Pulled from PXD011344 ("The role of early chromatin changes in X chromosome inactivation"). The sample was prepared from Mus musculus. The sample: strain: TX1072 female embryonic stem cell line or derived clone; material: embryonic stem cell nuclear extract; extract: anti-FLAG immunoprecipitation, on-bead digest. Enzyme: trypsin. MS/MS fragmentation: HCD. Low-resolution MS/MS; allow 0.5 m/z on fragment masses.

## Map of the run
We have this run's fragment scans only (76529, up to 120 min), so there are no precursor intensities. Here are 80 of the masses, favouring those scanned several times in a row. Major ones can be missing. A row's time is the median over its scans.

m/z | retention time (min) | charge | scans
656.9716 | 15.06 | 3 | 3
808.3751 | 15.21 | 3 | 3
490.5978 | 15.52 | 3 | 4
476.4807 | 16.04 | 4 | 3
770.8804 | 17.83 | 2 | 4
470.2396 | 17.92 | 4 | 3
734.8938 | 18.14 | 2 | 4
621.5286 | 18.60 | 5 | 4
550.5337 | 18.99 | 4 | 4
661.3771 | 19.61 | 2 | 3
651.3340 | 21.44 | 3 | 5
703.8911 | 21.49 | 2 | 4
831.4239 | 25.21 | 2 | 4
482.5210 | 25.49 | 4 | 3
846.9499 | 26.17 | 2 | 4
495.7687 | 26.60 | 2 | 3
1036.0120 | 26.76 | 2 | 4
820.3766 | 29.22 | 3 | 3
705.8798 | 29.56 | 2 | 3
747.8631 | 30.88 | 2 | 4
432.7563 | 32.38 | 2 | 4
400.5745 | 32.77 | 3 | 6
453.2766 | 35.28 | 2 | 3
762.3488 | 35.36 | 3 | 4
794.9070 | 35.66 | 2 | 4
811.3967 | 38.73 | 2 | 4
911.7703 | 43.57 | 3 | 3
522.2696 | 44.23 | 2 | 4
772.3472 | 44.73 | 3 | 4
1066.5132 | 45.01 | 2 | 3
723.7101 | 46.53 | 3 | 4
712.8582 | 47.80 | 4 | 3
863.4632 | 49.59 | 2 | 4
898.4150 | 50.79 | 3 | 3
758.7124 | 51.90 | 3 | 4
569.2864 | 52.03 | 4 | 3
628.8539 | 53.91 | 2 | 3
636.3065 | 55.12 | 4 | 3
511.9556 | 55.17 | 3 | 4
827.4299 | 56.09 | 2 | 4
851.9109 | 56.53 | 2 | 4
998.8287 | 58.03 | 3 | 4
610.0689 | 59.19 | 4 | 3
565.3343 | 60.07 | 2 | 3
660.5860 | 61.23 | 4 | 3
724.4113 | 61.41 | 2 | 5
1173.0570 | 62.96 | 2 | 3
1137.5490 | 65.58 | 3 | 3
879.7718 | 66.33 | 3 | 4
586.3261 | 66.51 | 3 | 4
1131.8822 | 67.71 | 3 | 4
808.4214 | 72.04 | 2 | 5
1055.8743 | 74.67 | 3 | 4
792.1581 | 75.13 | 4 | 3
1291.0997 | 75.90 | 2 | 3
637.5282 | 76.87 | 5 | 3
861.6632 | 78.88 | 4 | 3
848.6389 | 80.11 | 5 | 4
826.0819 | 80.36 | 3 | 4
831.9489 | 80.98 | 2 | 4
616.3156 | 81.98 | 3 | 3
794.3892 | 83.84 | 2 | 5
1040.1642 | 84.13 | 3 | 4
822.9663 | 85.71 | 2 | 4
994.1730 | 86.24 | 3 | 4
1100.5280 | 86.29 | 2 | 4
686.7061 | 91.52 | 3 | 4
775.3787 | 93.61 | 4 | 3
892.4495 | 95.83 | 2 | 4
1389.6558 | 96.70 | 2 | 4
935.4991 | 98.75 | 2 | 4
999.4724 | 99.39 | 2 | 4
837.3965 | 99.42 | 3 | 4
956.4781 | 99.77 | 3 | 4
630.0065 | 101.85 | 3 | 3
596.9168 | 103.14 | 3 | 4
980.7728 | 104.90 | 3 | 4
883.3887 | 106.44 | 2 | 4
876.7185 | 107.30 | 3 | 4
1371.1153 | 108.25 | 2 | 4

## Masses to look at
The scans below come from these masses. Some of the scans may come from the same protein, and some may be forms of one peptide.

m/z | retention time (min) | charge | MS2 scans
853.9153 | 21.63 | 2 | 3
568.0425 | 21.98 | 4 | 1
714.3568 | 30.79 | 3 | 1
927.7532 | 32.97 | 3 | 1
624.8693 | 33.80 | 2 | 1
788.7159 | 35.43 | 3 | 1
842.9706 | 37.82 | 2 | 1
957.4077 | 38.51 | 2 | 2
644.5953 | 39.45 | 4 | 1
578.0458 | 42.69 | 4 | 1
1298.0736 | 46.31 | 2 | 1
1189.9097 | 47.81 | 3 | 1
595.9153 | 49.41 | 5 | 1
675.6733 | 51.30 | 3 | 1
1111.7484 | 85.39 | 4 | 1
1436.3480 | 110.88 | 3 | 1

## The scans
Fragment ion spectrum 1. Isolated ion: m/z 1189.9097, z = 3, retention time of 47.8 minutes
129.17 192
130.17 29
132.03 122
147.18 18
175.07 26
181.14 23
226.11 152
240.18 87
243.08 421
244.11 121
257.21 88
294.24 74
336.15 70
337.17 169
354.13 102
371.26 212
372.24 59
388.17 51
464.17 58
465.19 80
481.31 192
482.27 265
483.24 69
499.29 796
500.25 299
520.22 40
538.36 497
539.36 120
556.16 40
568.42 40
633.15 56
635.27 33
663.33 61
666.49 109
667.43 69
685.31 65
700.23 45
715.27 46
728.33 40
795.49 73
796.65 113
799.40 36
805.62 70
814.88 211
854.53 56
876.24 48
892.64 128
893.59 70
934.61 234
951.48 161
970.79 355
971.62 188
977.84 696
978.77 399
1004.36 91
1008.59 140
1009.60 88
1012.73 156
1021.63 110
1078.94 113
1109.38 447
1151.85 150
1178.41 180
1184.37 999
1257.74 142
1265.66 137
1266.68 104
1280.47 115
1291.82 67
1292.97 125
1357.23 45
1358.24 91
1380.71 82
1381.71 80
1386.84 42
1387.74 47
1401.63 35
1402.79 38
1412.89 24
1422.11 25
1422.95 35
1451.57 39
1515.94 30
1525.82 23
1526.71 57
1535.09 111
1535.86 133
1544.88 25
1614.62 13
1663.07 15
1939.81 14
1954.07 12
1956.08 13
Peaks accounted for: y(1) +K = 147.18, y(2) +F = 294.24, y(4) +PF = 538.36, y(5) +K = 666.49, y(6) +E = 795.49, y(8) +GV = 951.48, y(9) +G = 1008.59, y(11) +QE = 1265.66, y(12) +D = 1380.71, y(16)++ = 970.79, y(21)++ = 1257.74, y(22)++ +A = 1292.97, y(24)++ +EE = 1422.11, y(26)++ +PE = 1535.09, y(28)+++ +KQ = 1109.38, b(2) +NQ = 243.08, b(3) +K = 371.26, b(4) +Q = 499.29, b(14)++ = 814.88, b(25)++ = 1451.57, b(26)++ +K = 1515.94, y(1)-H2O = 129.17, y(4)-H2O = 520.22, y(8)-NH3 = 934.61, y(13)-H2O = 1525.82, b(2)-NH3 = 226.11, b(4)-H2O = 481.31, b(4)-NH3 = 482.27, a(5) = 568.42, b(3)-NH3 or b(6)-H2O++ = 354.13, b(19)++ or y(29)+++ = 1151.85, b(21)++ or b(11)-H2O = 1280.47, b(3) isotope = 372.24, b(4)-NH3 isotope = 483.24, b(4) isotope = 500.25, y(4) isotope = 539.36, y(9) isotope = 1009.60, y(11) isotope = 1266.68, y(12) isotope = 1381.71
Suggested sequence: NQKQPEEEAEN(deam)TKTPWLYDQEGGVEKPFFK
Posterior probability: 35%
Not ruled out: NQKQPEEEAENTKTPWLYDQEGGVEKPFFK selected as M+1 [20%]; NQKQ(deam)PEEEAENTKTPWLYDQEGGVEKPFFK [10%]
From: Pericentriolar material 1 protein (Pcm1, Q9R0L6), if the peptide is right

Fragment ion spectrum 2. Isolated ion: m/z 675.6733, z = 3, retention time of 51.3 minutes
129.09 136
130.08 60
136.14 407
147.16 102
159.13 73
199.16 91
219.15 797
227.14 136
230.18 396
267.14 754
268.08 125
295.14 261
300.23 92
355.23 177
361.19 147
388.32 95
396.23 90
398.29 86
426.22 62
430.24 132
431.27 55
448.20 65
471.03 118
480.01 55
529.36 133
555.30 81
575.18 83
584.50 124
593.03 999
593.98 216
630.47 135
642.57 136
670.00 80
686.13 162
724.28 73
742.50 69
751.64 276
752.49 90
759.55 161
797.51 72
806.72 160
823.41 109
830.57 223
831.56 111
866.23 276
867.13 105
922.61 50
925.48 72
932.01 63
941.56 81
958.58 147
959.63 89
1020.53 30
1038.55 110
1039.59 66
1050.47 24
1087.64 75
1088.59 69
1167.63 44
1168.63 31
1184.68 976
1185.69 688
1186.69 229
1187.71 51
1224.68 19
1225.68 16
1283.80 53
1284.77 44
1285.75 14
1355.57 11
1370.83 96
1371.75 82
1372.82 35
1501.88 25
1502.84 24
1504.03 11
Peaks accounted for: y(1) +K = 147.16, y(3) +KL = 388.32, y(5) +LE = 630.47, y(6) +E = 759.55, y(7) +A = 830.57, y(8) +Q = 958.58, y(8)++ = 480.01, y(9) +E = 1087.64, y(10) +P = 1184.68, y(10)++ = 593.03, y(11) +V = 1283.80, y(11)++ = 642.57, y(12) +S = 1370.83, y(12)++ = 686.13, y(13) +M = 1501.88, y(13)++ = 751.64, y(15)++ +TQ = 866.23, b(2) +YM = 295.14, b(3) +T = 396.23, y(1)-H2O = 129.09, y(8)-NH3 = 941.56, y(8)-H2O++ = 471.03, y(16)-H2O++ = 922.61, b(6)-H2O = 724.28, b(7)-H2O = 823.41, b(9)-NH3 = 1050.47, a(2) = 267.14, prec-H2O+++ = 670.00, Y immonium = 136.14, y(7) isotope = 831.56, y(8) isotope = 959.63, y(10) isotope = 1185.69, y(11) isotope = 1284.77, y(12) isotope = 1371.75, y(13) isotope = 1502.84
Suggested sequence: YMTQMSVPEQAELEKLK
Posterior probability: 99%
From: Pericentriolar material 1 protein (Pcm1, Q9R0L6)

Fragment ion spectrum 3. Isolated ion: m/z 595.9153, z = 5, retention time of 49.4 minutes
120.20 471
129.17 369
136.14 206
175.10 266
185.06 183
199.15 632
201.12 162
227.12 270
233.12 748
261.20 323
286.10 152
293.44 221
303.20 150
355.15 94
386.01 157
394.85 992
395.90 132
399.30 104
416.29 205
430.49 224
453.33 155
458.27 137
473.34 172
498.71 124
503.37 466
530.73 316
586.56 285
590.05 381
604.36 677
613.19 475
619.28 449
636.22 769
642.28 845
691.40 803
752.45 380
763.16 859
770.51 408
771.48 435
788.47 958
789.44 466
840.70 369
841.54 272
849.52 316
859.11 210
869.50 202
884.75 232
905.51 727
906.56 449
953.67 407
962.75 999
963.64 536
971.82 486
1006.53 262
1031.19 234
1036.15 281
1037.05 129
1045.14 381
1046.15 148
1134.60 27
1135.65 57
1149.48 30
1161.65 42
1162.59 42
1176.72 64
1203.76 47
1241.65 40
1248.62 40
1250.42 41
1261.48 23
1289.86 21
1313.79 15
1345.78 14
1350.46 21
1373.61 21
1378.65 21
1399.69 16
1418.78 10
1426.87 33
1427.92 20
Peaks accounted for: y(1) +R = 175.10, y(2) +Q = 303.20, y(3) +L = 416.29, y(4) +S = 503.37, y(5) +T = 604.36, y(6) +S = 691.40, y(7) +P = 788.47, y(7)++ = 394.85, b(2) +LL = 227.12, b(10) = 1161.65, b(11) +Q = 1289.86, b(12) +H = 1426.87, b(13)++ +L = 770.51, b(15)++ +NN = 884.75, b(15)+++ = 590.05, b(16)+++ +S = 619.28, b(17)++ +S = 971.82, b(18)++ +F = 1045.14, y(2)-NH3 = 286.10, y(3)-NH3 = 399.30, y(8)-H2O = 869.50, b(17)-H2O++ = 962.75, b(18)-H2O++ = 1036.15, a(2) = 199.15, F immonium = 120.20, y(7) isotope = 789.44, b(12) isotope = 1427.92
Suggested sequence: LLGELHNLRDQHLNNSSFVPSTSLQR
Posterior probability: 99%
From: Pericentriolar material 1 protein (Pcm1, Q9R0L6)

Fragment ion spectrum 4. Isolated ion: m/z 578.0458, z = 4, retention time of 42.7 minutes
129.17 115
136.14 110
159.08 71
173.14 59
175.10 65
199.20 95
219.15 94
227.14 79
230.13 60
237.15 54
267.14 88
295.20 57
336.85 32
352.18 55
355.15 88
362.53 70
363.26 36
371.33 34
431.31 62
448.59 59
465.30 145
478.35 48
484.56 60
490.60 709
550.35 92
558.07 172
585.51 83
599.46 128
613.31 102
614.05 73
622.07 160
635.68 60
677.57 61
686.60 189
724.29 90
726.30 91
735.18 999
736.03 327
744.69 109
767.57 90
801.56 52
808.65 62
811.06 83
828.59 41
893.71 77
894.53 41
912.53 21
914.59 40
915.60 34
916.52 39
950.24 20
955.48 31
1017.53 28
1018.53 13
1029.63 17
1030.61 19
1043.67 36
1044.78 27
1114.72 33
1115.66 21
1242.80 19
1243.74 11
Relative to scan 2, this peptide measures about 284.16 Da heavier. Shared peaks include that scan's b(2). Shifted by that mass: that scan's y(1) to 431.31 (y(3) here), y(5) to 914.59 (y(7) here), y(6) to 1043.67 (y(8) here), y(7) to 1114.72 (y(9) here), y(8) to 1242.80 (y(10) here).
Peaks accounted for: y(1) +R = 175.10, y(3) +KQ = 431.31, y(5)++ +KL = 336.85, y(6) +E = 801.56, y(7) +L = 914.59, y(8) +E = 1043.67, y(9) +A = 1114.72, y(9)++ = 558.07, y(10) +Q = 1242.80, y(10)++ = 622.07, y(11)++ +E = 686.60, y(12)++ +P = 735.18, y(12)+++ = 490.60, y(15)++ +MSV = 893.71, b(2) +YM = 295.20, b(6)-H2O = 724.29, a(2) = 267.14, y(10)-NH3++ or y(10)-H2O++ = 613.31, y(12)-H2O++ or y(12)-NH3++ = 726.30, Y immonium = 136.14, y(8) isotope = 1044.78, y(9) isotope = 1115.66, y(10) isotope = 1243.74
Suggested sequence: YMTQMSVPEQAELEKLKQR
Posterior probability: 99%
From: Pericentriolar material 1 protein (Pcm1, Q9R0L6)

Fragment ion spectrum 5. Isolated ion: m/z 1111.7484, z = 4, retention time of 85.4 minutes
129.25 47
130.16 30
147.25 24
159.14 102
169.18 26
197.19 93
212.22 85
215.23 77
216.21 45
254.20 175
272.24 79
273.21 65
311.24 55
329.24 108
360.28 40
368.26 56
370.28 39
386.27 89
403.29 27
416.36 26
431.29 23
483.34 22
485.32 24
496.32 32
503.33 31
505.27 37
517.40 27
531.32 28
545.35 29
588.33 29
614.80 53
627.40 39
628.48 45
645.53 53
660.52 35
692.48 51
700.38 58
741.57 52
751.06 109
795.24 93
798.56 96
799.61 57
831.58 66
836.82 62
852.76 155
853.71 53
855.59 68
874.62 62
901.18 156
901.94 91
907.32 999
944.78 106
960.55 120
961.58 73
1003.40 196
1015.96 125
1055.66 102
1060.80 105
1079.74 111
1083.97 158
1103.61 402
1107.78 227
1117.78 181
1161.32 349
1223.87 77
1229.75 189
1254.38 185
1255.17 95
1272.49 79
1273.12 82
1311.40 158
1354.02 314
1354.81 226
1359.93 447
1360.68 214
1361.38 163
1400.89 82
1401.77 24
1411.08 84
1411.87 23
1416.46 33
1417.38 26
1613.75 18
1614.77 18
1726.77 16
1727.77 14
Peaks accounted for: y(1) +K = 147.25, y(3) +QK = 403.29, y(4) +Q = 531.32, y(5) +G = 588.33, y(6) +G = 645.53, y(7) +W = 831.58, y(7)++ = 416.36, y(8) +E = 960.55, y(11)++ +NNM = 660.52, y(13)++ +RL = 795.24, y(14)++ +D = 852.76, y(17)++ +SVD = 1003.40, y(18)++ +D = 1060.80, y(19)++ +N = 1117.78, y(20)++ +S = 1161.32, y(21)++ +W = 1254.38, y(22)++ +N = 1311.40, y(22)+++ = 874.62, y(23)++ +P = 1359.93, y(24)++ +L = 1416.46, y(24)+++ = 944.78, y(34)+++ = 1354.02, y(37)+++ +GGG = 1411.08, b(2) +(ac)-AT = 215.23, b(3) +G = 272.24, b(4) +G = 329.24, b(6) +GP = 483.34, b(15) = 1613.75, b(16) +L = 1726.77, y(6)-H2O = 627.40, y(28)-H2O+++ = 1103.61, b(2)-H2O = 197.19, b(3)-H2O = 254.20, b(4)-H2O = 311.24, b(5)-H2O = 368.26, b(5) or y(3)-NH3 = 386.27, W immonium = 159.14, y(8) isotope = 961.58, b(15) isotope = 1614.77, b(16) isotope = 1727.77
Suggested sequence: (ac)-ATGGGPFEEVMHDQDLPNWSNDSVDDRLNNMEWGGQQKK
Posterior probability: 99%
From: Pericentriolar material 1 protein (Pcm1, Q9R0L6)

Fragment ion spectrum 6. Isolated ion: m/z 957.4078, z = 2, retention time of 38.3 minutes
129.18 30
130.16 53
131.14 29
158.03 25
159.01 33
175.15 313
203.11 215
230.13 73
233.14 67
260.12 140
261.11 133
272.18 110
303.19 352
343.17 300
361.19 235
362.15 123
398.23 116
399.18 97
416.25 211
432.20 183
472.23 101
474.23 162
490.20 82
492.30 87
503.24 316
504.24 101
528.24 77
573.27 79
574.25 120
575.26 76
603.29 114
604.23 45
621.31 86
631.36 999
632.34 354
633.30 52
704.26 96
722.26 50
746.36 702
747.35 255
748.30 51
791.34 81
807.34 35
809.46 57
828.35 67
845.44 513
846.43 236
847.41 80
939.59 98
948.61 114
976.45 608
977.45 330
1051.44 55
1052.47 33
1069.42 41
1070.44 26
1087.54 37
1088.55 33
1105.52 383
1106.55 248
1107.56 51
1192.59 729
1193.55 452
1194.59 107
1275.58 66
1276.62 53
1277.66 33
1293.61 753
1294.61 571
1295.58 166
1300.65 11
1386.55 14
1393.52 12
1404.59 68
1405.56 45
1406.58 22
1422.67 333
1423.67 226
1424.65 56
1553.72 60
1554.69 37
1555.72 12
Peaks accounted for: y(1) +R = 175.15, y(13) = 1553.72, b(2) +MK = 260.12, b(3) +T = 361.19, b(4) +E = 490.20, b(7) +TES = 807.34, y(1)-NH3 = 158.03, y(5)-NH3 = 621.31, b(3)-H2O = 343.17, b(4)-H2O = 472.23, b(5)-H2O = 573.27, b(5)-NH3 = 574.25, a(12) = 1404.59, prec-H2O++ = 948.61, y(13) isotope = 1554.69
Suggested sequence: MKTETESHSNMRCTCR
Posterior probability: 90%
Not ruled out: MAGTMETSEMVNGAAEQR selected as M+1 [5%]
From: Pericentriolar material 1 protein (Pcm1, Q9R0L6)

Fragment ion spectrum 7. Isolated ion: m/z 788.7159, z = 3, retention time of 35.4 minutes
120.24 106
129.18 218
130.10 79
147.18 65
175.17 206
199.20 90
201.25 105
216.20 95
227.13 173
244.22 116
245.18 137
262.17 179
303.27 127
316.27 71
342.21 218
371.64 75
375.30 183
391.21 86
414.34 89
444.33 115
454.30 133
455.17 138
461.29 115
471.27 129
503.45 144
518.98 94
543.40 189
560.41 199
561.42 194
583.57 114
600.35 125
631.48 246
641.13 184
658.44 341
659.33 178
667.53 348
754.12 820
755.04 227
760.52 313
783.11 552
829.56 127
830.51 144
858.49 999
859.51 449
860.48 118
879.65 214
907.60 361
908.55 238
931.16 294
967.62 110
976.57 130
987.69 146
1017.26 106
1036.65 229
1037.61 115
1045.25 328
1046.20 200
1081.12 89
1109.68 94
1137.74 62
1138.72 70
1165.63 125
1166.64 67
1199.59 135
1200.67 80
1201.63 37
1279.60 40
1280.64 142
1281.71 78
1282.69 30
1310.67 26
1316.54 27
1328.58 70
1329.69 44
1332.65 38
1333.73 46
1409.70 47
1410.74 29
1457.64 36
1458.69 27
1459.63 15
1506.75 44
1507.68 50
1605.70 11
Peaks accounted for: y(1) +R = 175.17, y(2) +S = 262.17, y(3) +I = 375.30, y(4) +K = 503.45, y(5) +Q = 631.48, y(5)++ = 316.27, y(6) +E = 760.52, y(7) +F = 907.60, y(7)++ = 454.30, y(8) +E = 1036.65, y(8)++ = 518.98, y(9) +E = 1165.63, y(9)++ = 583.57, y(10) +D = 1280.64, y(11) +E = 1409.70, y(12) +P = 1506.75, y(12)++ = 754.12, b(2) +RS = 244.22, b(4) +SL = 444.33, b(5) +V = 543.40, b(6) +D = 658.44, b(8) +EA = 858.49, b(11) +PED = 1199.59, b(11)++ = 600.35, b(12) +E = 1328.58, b(13) +E = 1457.64, y(2)-NH3 = 245.18, b(2)-NH3 = 227.13, b(12)-H2O = 1310.67, a(1) = 129.18, a(2) = 216.20, a(3) = 303.27, a(8) = 830.51, y(10)++ or y(16)+++ = 641.13, prec-H2O+++ = 783.11, F immonium = 120.24, b(6) isotope = 659.33, b(8) isotope = 859.51, y(7) isotope = 908.55, y(8) isotope = 1037.61, y(9) isotope = 1166.64, b(11) isotope = 1200.67, y(10) isotope = 1281.71, b(12) isotope = 1329.69, y(11) isotope = 1410.74, b(13) isotope = 1458.69, y(12) isotope = 1507.68
Suggested sequence: RSSLVDEAPEDEEFEQKISR
Posterior probability: 99%
From: Pericentriolar material 1 protein (Pcm1, Q9R0L6)

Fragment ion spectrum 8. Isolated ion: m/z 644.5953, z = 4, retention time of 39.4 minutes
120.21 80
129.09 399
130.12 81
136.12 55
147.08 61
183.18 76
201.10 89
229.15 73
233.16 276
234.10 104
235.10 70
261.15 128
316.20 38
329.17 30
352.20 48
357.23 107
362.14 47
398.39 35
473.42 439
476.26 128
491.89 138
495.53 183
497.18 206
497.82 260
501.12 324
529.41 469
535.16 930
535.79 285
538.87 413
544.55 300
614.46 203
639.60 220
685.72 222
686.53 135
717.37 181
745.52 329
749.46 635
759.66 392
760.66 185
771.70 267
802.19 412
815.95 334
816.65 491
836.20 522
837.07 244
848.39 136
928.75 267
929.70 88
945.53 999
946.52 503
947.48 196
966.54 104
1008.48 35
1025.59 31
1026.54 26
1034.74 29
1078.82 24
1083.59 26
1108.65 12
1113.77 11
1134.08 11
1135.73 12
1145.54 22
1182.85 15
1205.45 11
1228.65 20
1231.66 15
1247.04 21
Peaks accounted for: y(1) +K = 147.08, y(2) +N = 261.15, y(3) +T = 362.14, y(4) +N = 476.26, y(6) +QI = 717.37, y(7) +M = 848.39, y(8) +P = 945.53, y(8)++ = 473.42, b(3) +RQL = 398.39, b(5) +SE = 614.46, b(11)++ = 685.72, b(12)++ +F = 759.66, b(13)++ +L = 815.95, b(13)+++ = 544.55, a(1) or y(1)-H2O = 129.09, F immonium = 120.21, y(8) isotope = 946.52
Suggested sequence: RQLSENRKPFNFLPMQINTNK
Posterior probability: 99%
From: Pericentriolar material 1 protein (Pcm1, Q9R0L6)

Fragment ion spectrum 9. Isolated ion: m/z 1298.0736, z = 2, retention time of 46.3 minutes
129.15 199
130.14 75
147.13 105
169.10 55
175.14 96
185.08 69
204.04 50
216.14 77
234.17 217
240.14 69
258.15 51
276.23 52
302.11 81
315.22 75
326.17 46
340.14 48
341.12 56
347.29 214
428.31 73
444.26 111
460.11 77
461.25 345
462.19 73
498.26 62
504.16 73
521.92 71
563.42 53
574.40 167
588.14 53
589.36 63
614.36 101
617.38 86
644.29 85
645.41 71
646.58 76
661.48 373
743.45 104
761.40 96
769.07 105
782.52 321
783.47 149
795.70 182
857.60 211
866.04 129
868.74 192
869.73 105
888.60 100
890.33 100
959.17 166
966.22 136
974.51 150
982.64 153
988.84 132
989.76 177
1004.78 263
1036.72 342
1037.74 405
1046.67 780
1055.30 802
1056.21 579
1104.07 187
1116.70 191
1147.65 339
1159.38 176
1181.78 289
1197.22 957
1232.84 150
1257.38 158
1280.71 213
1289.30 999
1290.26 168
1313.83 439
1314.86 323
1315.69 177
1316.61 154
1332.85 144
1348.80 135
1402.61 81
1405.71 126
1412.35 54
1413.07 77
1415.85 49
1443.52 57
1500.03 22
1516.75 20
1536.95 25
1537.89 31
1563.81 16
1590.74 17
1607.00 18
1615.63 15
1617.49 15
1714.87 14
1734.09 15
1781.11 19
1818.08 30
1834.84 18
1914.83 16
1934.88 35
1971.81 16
Peaks accounted for: y(1) +K = 147.13, y(2) +S = 234.17, y(3) +L = 347.29, y(4) +N = 461.25, y(5) +I = 574.40, y(6) +S = 661.48, y(8) +PV = 857.60, y(10) +RC = 1116.70, y(12) +SE = 1332.85, y(17)++ = 982.64, y(18)++ +Q = 1046.67, y(19)++ +D = 1104.07, y(20)++ +S = 1147.65, y(21)++ +V = 1197.22, b(3) +SDV = 302.11, b(5) +SD = 504.16, b(7) +QE = 761.40, b(8) +E = 890.33, b(17) = 1934.88, b(21)++ = 1181.78, y(1)-H2O = 129.15, y(2)-H2O = 216.14, y(4)-NH3 = 444.26, y(18)-H2O++ = 1037.74, b(2)-H2O = 185.08, a(2) = 175.14, b(6)-H2O or y(11)-H2O++ = 614.36, y(7)-NH3 or b(7)-H2O = 743.45, prec-H2O++ = 1289.30, y(4) isotope = 462.19
Suggested sequence: SDVSDQEEDEESERCPVSINLSK
Posterior probability: 99%
From: Pericentriolar material 1 protein (Pcm1, Q9R0L6)

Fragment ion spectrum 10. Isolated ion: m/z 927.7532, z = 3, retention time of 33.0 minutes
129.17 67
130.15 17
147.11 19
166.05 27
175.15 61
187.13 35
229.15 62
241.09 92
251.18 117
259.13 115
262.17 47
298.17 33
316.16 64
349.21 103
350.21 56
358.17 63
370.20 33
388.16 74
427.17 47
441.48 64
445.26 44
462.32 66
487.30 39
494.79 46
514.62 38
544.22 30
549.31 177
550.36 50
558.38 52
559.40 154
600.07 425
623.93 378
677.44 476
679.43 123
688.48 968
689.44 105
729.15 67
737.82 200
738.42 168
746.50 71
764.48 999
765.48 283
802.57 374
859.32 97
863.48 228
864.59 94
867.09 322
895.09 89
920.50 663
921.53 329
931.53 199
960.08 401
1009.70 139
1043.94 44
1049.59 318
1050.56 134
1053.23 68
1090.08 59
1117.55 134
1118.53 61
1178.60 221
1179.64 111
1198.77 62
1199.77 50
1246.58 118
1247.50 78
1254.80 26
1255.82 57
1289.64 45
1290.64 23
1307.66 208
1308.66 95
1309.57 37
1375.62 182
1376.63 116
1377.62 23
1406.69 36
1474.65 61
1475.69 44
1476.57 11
Peaks accounted for: y(1) +R = 175.15, y(2) +S = 262.17, y(3) +S = 349.21, y(4) +L = 462.32, y(5) +S = 549.31, y(7) +GA = 677.44, y(8) +S = 764.48, y(9) +V = 863.48, y(10) +G = 920.50, y(11) +E = 1049.59, y(12) +E = 1178.60, y(13) +E = 1307.66, y(14) +V = 1406.69, b(2) +LH = 251.18, b(5) +VAH = 558.38, b(8) +GED = 859.32, b(9)++ +E = 494.79, b(10) +E = 1117.55, b(10)++ = 559.40, b(11) +E = 1246.58, b(11)++ = 623.93, b(12) +E = 1375.62, b(12)++ = 688.48, b(13) +V = 1474.65, b(13)++ = 737.82, b(14)++ +E = 802.57, b(15)++ +E = 867.09, b(16)++ +E = 931.53, b(17)++ +G = 960.08, b(18)++ +V = 1009.70, b(19)++ +S = 1053.23, y(4)-NH3 = 445.26, y(8)-H2O = 746.50, y(13)-H2O = 1289.64, b(19)-H2O++ = 1043.94, y(5) isotope = 550.36, y(8) isotope = 765.48, y(9) isotope = 864.59, y(10) isotope = 921.53, y(11) isotope = 1050.56, b(10) isotope = 1118.53, y(12) isotope = 1179.64, b(11) isotope = 1247.50, y(13) isotope = 1308.66, b(12) isotope = 1376.63, b(13) isotope = 1475.69
Suggested sequence: LHVAHGEDEEEEVEEEGVSGASLSSR
Posterior probability: 99%
From: Pericentriolar material 1 protein (Pcm1, Q9R0L6)

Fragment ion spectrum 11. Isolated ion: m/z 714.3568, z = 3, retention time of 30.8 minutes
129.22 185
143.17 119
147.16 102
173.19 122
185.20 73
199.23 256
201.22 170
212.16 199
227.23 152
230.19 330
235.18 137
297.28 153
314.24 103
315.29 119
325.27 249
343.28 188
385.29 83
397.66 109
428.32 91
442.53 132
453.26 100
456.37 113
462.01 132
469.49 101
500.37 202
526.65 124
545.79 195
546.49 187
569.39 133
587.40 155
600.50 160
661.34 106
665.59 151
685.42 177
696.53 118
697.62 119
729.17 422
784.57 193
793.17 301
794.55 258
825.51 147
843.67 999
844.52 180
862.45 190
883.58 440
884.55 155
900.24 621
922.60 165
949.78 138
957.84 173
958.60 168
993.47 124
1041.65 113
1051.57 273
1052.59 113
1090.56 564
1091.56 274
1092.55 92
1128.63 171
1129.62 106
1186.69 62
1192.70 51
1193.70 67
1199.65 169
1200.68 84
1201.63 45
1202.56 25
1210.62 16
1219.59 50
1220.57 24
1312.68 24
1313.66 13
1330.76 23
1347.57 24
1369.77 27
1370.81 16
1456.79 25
Peaks accounted for: y(1) +K = 147.16, y(7) = 862.45, y(8) +M = 993.47, y(9) +P = 1090.56, y(9)++ = 545.79, y(10) +E = 1219.59, y(11) +Q = 1347.57, y(16)++ = 957.84, b(2) +IL = 227.23, b(5) +ARD = 569.39, b(7) +PQ = 794.55, b(8)++ +Q = 462.01, b(9) +E = 1051.57, b(9)++ = 526.65, y(1)-H2O = 129.22, y(5)-NH3 = 587.40, y(11)-NH3 = 1330.76, a(2) = 199.23, b(8) or y(15)++ = 922.60, b(9) isotope = 1052.59, y(9) isotope = 1091.56, y(10) isotope = 1220.57
Suggested sequence: ILARDPQQEPMEETENLK
Posterior probability: 99%
From: Pericentriolar material 1 protein (Pcm1, Q9R0L6)

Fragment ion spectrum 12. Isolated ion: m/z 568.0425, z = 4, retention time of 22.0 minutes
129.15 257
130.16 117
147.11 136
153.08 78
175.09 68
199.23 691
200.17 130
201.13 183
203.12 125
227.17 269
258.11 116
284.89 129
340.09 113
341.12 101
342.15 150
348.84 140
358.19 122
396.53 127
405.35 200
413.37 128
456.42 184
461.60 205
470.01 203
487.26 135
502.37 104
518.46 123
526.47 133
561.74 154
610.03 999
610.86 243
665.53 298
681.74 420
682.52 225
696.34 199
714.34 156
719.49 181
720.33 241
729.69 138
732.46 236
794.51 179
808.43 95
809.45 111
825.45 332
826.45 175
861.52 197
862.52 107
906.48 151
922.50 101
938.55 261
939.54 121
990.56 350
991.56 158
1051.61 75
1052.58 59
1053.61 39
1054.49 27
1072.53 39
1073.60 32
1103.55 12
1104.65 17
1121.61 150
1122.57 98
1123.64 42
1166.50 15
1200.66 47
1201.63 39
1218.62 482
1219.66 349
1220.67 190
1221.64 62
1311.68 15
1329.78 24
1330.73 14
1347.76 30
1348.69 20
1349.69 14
Against scan 11, this peptide measures about 128.09 Da heavier. Shared peaks include scan 11's b(2), b(7), b(9), b(9)++ and y(1). Moved by the same mass, divided by the ion's charge: that scan's y(7) to 990.56 (y(8) here), y(8) to 1121.61 (y(9) here), y(9) to 1218.62 (y(10) here), y(9)++ to 610.03 (y(10)++ here), y(10) to 1347.76 (y(11) here).
Peaks accounted for: y(1) +K = 147.11, y(4) +NLK = 502.37, y(6) +TE = 732.46, y(7) +E = 861.52, y(8) +E = 990.56, y(9) +M = 1121.61, y(10) +P = 1218.62, y(10)++ = 610.03, y(11) +E = 1347.76, y(17)+++ = 681.74, y(18)+++ +L = 719.49, b(2) +IL = 227.17, b(7) = 794.51, b(8) +Q = 922.50, b(9) +E = 1051.61, b(9)++ = 526.47, y(1)-H2O = 129.15, y(10)-H2O = 1200.66, y(11)-H2O = 1329.78, y(11)-H2O++ = 665.53, a(2) = 199.23, y(9)++ or y(14)-H2O+++ = 561.74, b(12)-NH3++ or b(12)-H2O++ = 696.34, y(7) isotope = 862.52, y(8) isotope = 991.56, b(9) isotope = 1052.58, y(9) isotope = 1122.57, y(10) isotope = 1219.66, y(11)-H2O isotope = 1330.73, y(11) isotope = 1348.69
Suggested sequence: ILARDPQQEPMEETENLKK
Posterior probability: 99%
From: Pericentriolar material 1 protein (Pcm1, Q9R0L6)

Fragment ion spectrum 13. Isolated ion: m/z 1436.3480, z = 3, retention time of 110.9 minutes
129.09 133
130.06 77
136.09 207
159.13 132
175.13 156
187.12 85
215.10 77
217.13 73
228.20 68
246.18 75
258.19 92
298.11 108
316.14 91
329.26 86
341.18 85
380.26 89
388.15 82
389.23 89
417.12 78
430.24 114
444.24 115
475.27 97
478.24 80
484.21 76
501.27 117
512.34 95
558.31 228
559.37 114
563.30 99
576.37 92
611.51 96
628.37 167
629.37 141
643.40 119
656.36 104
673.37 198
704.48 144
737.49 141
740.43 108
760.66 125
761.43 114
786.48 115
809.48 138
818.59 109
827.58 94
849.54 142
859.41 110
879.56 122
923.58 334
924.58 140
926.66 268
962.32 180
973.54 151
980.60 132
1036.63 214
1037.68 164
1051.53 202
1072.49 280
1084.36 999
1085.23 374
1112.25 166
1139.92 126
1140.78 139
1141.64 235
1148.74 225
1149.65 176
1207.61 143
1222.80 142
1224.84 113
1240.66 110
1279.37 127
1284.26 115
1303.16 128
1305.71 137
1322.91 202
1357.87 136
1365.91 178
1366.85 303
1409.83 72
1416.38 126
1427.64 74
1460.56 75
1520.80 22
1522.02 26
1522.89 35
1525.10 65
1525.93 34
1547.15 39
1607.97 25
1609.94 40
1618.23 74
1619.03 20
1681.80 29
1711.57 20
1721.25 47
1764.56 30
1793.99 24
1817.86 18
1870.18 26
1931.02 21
Peaks accounted for: y(1) +R = 175.13, y(2) +A = 246.18, y(4) +AL = 430.24, y(6) +DQ = 673.37, y(7) +L = 786.48, y(8) +H = 923.58, y(9) +I = 1036.63, y(13)++ = 704.48, y(14) +L = 1520.80, y(15)++ +D = 818.59, y(17)++ +TD = 926.66, y(18)++ +A = 962.32, y(20)++ +PF = 1084.36, y(21)++ +E = 1148.74, y(23)++ +NF = 1279.37, y(24)++ +S = 1322.91, y(28)++ = 1525.10, y(30)++ +SV = 1618.23, y(31)+++ +V = 1112.25, b(2) +VS = 187.12, b(3) +E = 316.14, b(4) +Q = 444.24, b(8) = 859.41, b(10) +NV = 1072.49, y(2)-H2O = 228.20, y(3)-H2O = 341.18, b(3)-H2O = 298.11, b(12)-H2O = 1240.66, a(2) = 159.13, b(5) or y(5) = 558.31, y(6)-NH3 or b(6)-NH3 = 656.36, b(9) or y(27)+++ = 973.54, y(8) isotope = 924.58, y(9) isotope = 1037.68
Suggested sequence: VSEQNDADNVSVMSVSSNFEPFATDDLGNTVIHLDQALAR selected as M+1
Posterior probability: 40%
Not ruled out: VSEQNDADNVSVMSVSSN(deam)FEPFATDDLGNTVIHLDQALAR [20%]; VSEQNDADNVSVMSVSSNFEPFATDDLGN(deam)TVIHLDQALAR [15%]
From: Pericentriolar material 1 protein (Pcm1, Q9R0L6), if the peptide is right

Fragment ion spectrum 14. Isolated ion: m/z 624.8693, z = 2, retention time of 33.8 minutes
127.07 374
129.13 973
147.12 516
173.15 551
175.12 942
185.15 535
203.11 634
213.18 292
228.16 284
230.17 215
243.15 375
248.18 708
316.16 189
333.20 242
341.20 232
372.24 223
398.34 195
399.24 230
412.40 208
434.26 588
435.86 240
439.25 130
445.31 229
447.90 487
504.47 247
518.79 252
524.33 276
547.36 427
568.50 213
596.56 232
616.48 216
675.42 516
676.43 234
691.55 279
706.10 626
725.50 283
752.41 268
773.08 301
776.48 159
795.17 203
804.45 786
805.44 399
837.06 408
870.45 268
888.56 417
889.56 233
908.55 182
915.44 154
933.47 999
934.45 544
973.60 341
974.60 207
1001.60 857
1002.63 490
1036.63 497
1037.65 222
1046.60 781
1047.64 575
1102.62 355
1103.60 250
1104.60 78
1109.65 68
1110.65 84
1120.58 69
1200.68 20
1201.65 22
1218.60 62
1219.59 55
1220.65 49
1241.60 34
Peaks accounted for: y(1) +K = 147.12, y(2) +T = 248.18, y(4) +YI = 524.33, y(6)++ +RD = 398.34, y(7) +I = 908.55, y(8) +Q = 1036.63, y(8)++ = 518.79, y(9)++ +V = 568.50, b(2) +LV = 213.18, b(3) +Q = 341.20, b(6) +IRD = 725.50, b(7) +Y = 888.56, b(8) +I = 1001.60, b(9) +T = 1102.62, y(1)-H2O = 129.13, y(2)-H2O = 230.17, b(7)-H2O = 870.45, a(2) = 185.15, b(7) isotope = 889.56, b(8) isotope = 1002.63, y(8) isotope = 1037.65, b(9) isotope = 1103.60
Suggested sequence: LVQIRDYITK
Posterior probability: 99%
From: Pericentriolar material 1 protein (Pcm1, Q9R0L6)

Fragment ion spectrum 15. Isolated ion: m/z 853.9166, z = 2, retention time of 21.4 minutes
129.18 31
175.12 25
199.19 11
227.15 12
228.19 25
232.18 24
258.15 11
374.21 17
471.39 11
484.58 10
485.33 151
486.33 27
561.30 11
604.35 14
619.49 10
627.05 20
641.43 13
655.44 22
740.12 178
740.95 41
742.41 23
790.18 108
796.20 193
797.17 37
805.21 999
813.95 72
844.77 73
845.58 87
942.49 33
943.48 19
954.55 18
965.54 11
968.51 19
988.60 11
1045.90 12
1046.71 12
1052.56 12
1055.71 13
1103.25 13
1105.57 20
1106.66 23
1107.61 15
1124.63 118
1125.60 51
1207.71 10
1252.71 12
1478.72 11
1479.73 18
Peaks accounted for: y(1) +R = 175.12, y(2) +G = 232.18, y(5) +PGV = 485.33, b(6) = 655.44, b(7) +S = 742.41, b(9) +PE = 968.51, y(7)-H3PO4 = 641.43, y(10)-H3PO4 = 954.55, y(13)-H3PO4 = 1252.71, y(13)-H3PO4++ = 627.05, b(11)-H3PO4 = 1124.63, a(1) = 129.18, a(2) = 228.19, prec-H3PO4++ = 805.21, y(5) isotope = 486.33, b(11)-H3PO4 isotope = 1125.60
Suggested sequence: RVTNAISPESS(ph)PGVGR
Posterior probability: 95%
From: Pericentriolar material 1 protein (Pcm1, Q9R0L6)

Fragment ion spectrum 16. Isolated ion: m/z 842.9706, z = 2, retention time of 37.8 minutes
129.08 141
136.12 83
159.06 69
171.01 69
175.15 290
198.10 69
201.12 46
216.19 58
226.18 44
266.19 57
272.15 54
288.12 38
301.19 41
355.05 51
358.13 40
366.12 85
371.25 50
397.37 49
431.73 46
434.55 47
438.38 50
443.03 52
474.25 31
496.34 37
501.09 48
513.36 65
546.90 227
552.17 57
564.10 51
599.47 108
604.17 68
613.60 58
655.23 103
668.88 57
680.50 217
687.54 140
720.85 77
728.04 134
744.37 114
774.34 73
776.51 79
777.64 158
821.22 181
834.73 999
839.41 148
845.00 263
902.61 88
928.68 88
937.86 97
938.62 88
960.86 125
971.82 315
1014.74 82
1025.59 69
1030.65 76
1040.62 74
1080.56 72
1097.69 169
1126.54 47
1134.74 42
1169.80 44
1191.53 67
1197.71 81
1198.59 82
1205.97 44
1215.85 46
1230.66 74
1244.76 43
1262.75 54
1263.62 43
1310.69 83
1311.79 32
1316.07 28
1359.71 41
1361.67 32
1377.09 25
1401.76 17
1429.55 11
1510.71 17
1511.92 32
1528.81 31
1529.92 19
Peaks accounted for: y(1) +R = 175.15, y(2) +L = 288.12, y(10) = 1030.65, y(12) +AE = 1230.66, y(15) +QGL = 1528.81, b(6) = 655.23, b(11) = 1126.54, b(12) +A = 1197.71, b(12)++ = 599.47, b(13) +I = 1310.69, y(3)-NH3 = 358.13, y(15)-NH3 = 1511.92, b(4)-NH3 = 438.38, a(1) = 129.08, b(13) isotope = 1311.79, y(15) isotope = 1529.92
Suggested sequence: RQGLAETSSPVAISLR
Posterior probability: 98%
From: Pericentriolar material 1 protein (Pcm1, Q9R0L6)

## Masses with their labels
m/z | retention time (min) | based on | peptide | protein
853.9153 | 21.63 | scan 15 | RVTNAISPESS(ph)PGVGR | Pcm1
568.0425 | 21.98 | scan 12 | ILARDPQQEPMEETENLKK | Pcm1
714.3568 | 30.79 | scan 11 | ILARDPQQEPMEETENLK | Pcm1
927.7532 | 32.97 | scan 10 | LHVAHGEDEEEEVEEEGVSGASLSSR | Pcm1
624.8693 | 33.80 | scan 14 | LVQIRDYITK | Pcm1
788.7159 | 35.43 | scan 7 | RSSLVDEAPEDEEFEQKISR | Pcm1
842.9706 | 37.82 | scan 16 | RQGLAETSSPVAISLR | Pcm1
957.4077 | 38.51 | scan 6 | MKTETESHSNMRCTCR | Pcm1
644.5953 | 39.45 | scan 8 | RQLSENRKPFNFLPMQINTNK | Pcm1
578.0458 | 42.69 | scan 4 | YMTQMSVPEQAELEKLKQR | Pcm1
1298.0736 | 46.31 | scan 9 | SDVSDQEEDEESERCPVSINLSK | Pcm1
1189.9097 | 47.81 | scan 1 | NQKQPEEEAEN(deam)TKTPWLYDQEGGVEKPFFK (only a guess) | Pcm1, if the peptide is right
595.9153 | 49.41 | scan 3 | LLGELHNLRDQHLNNSSFVPSTSLQR | Pcm1
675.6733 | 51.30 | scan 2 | YMTQMSVPEQAELEKLK | Pcm1
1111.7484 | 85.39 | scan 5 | (ac)-ATGGGPFEEVMHDQDLPNWSNDSVDDRLNNMEWGGQQKK | Pcm1
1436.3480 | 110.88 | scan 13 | VSEQNDADNVSVMSVSSNFEPFATDDLGNTVIHLDQALAR selected as M+1 (only a guess) | Pcm1, if the peptide is right

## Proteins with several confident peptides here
- Scans 2, 3, 4, 5, 6, 7, 8, 9, 10, 11, 12, 14, 15 and 16: 14 peptides of Pericentriolar material 1 protein (Pcm1, Q9R0L6). These scans cover residues 2-40, 59-74, 88-106, 132-152, 209-218, 260-278, 413-438, 617-662, 851-866, 1528-1543 and 1766-1788 of its 2025 residues. Scans 1 and 13 may belong here too.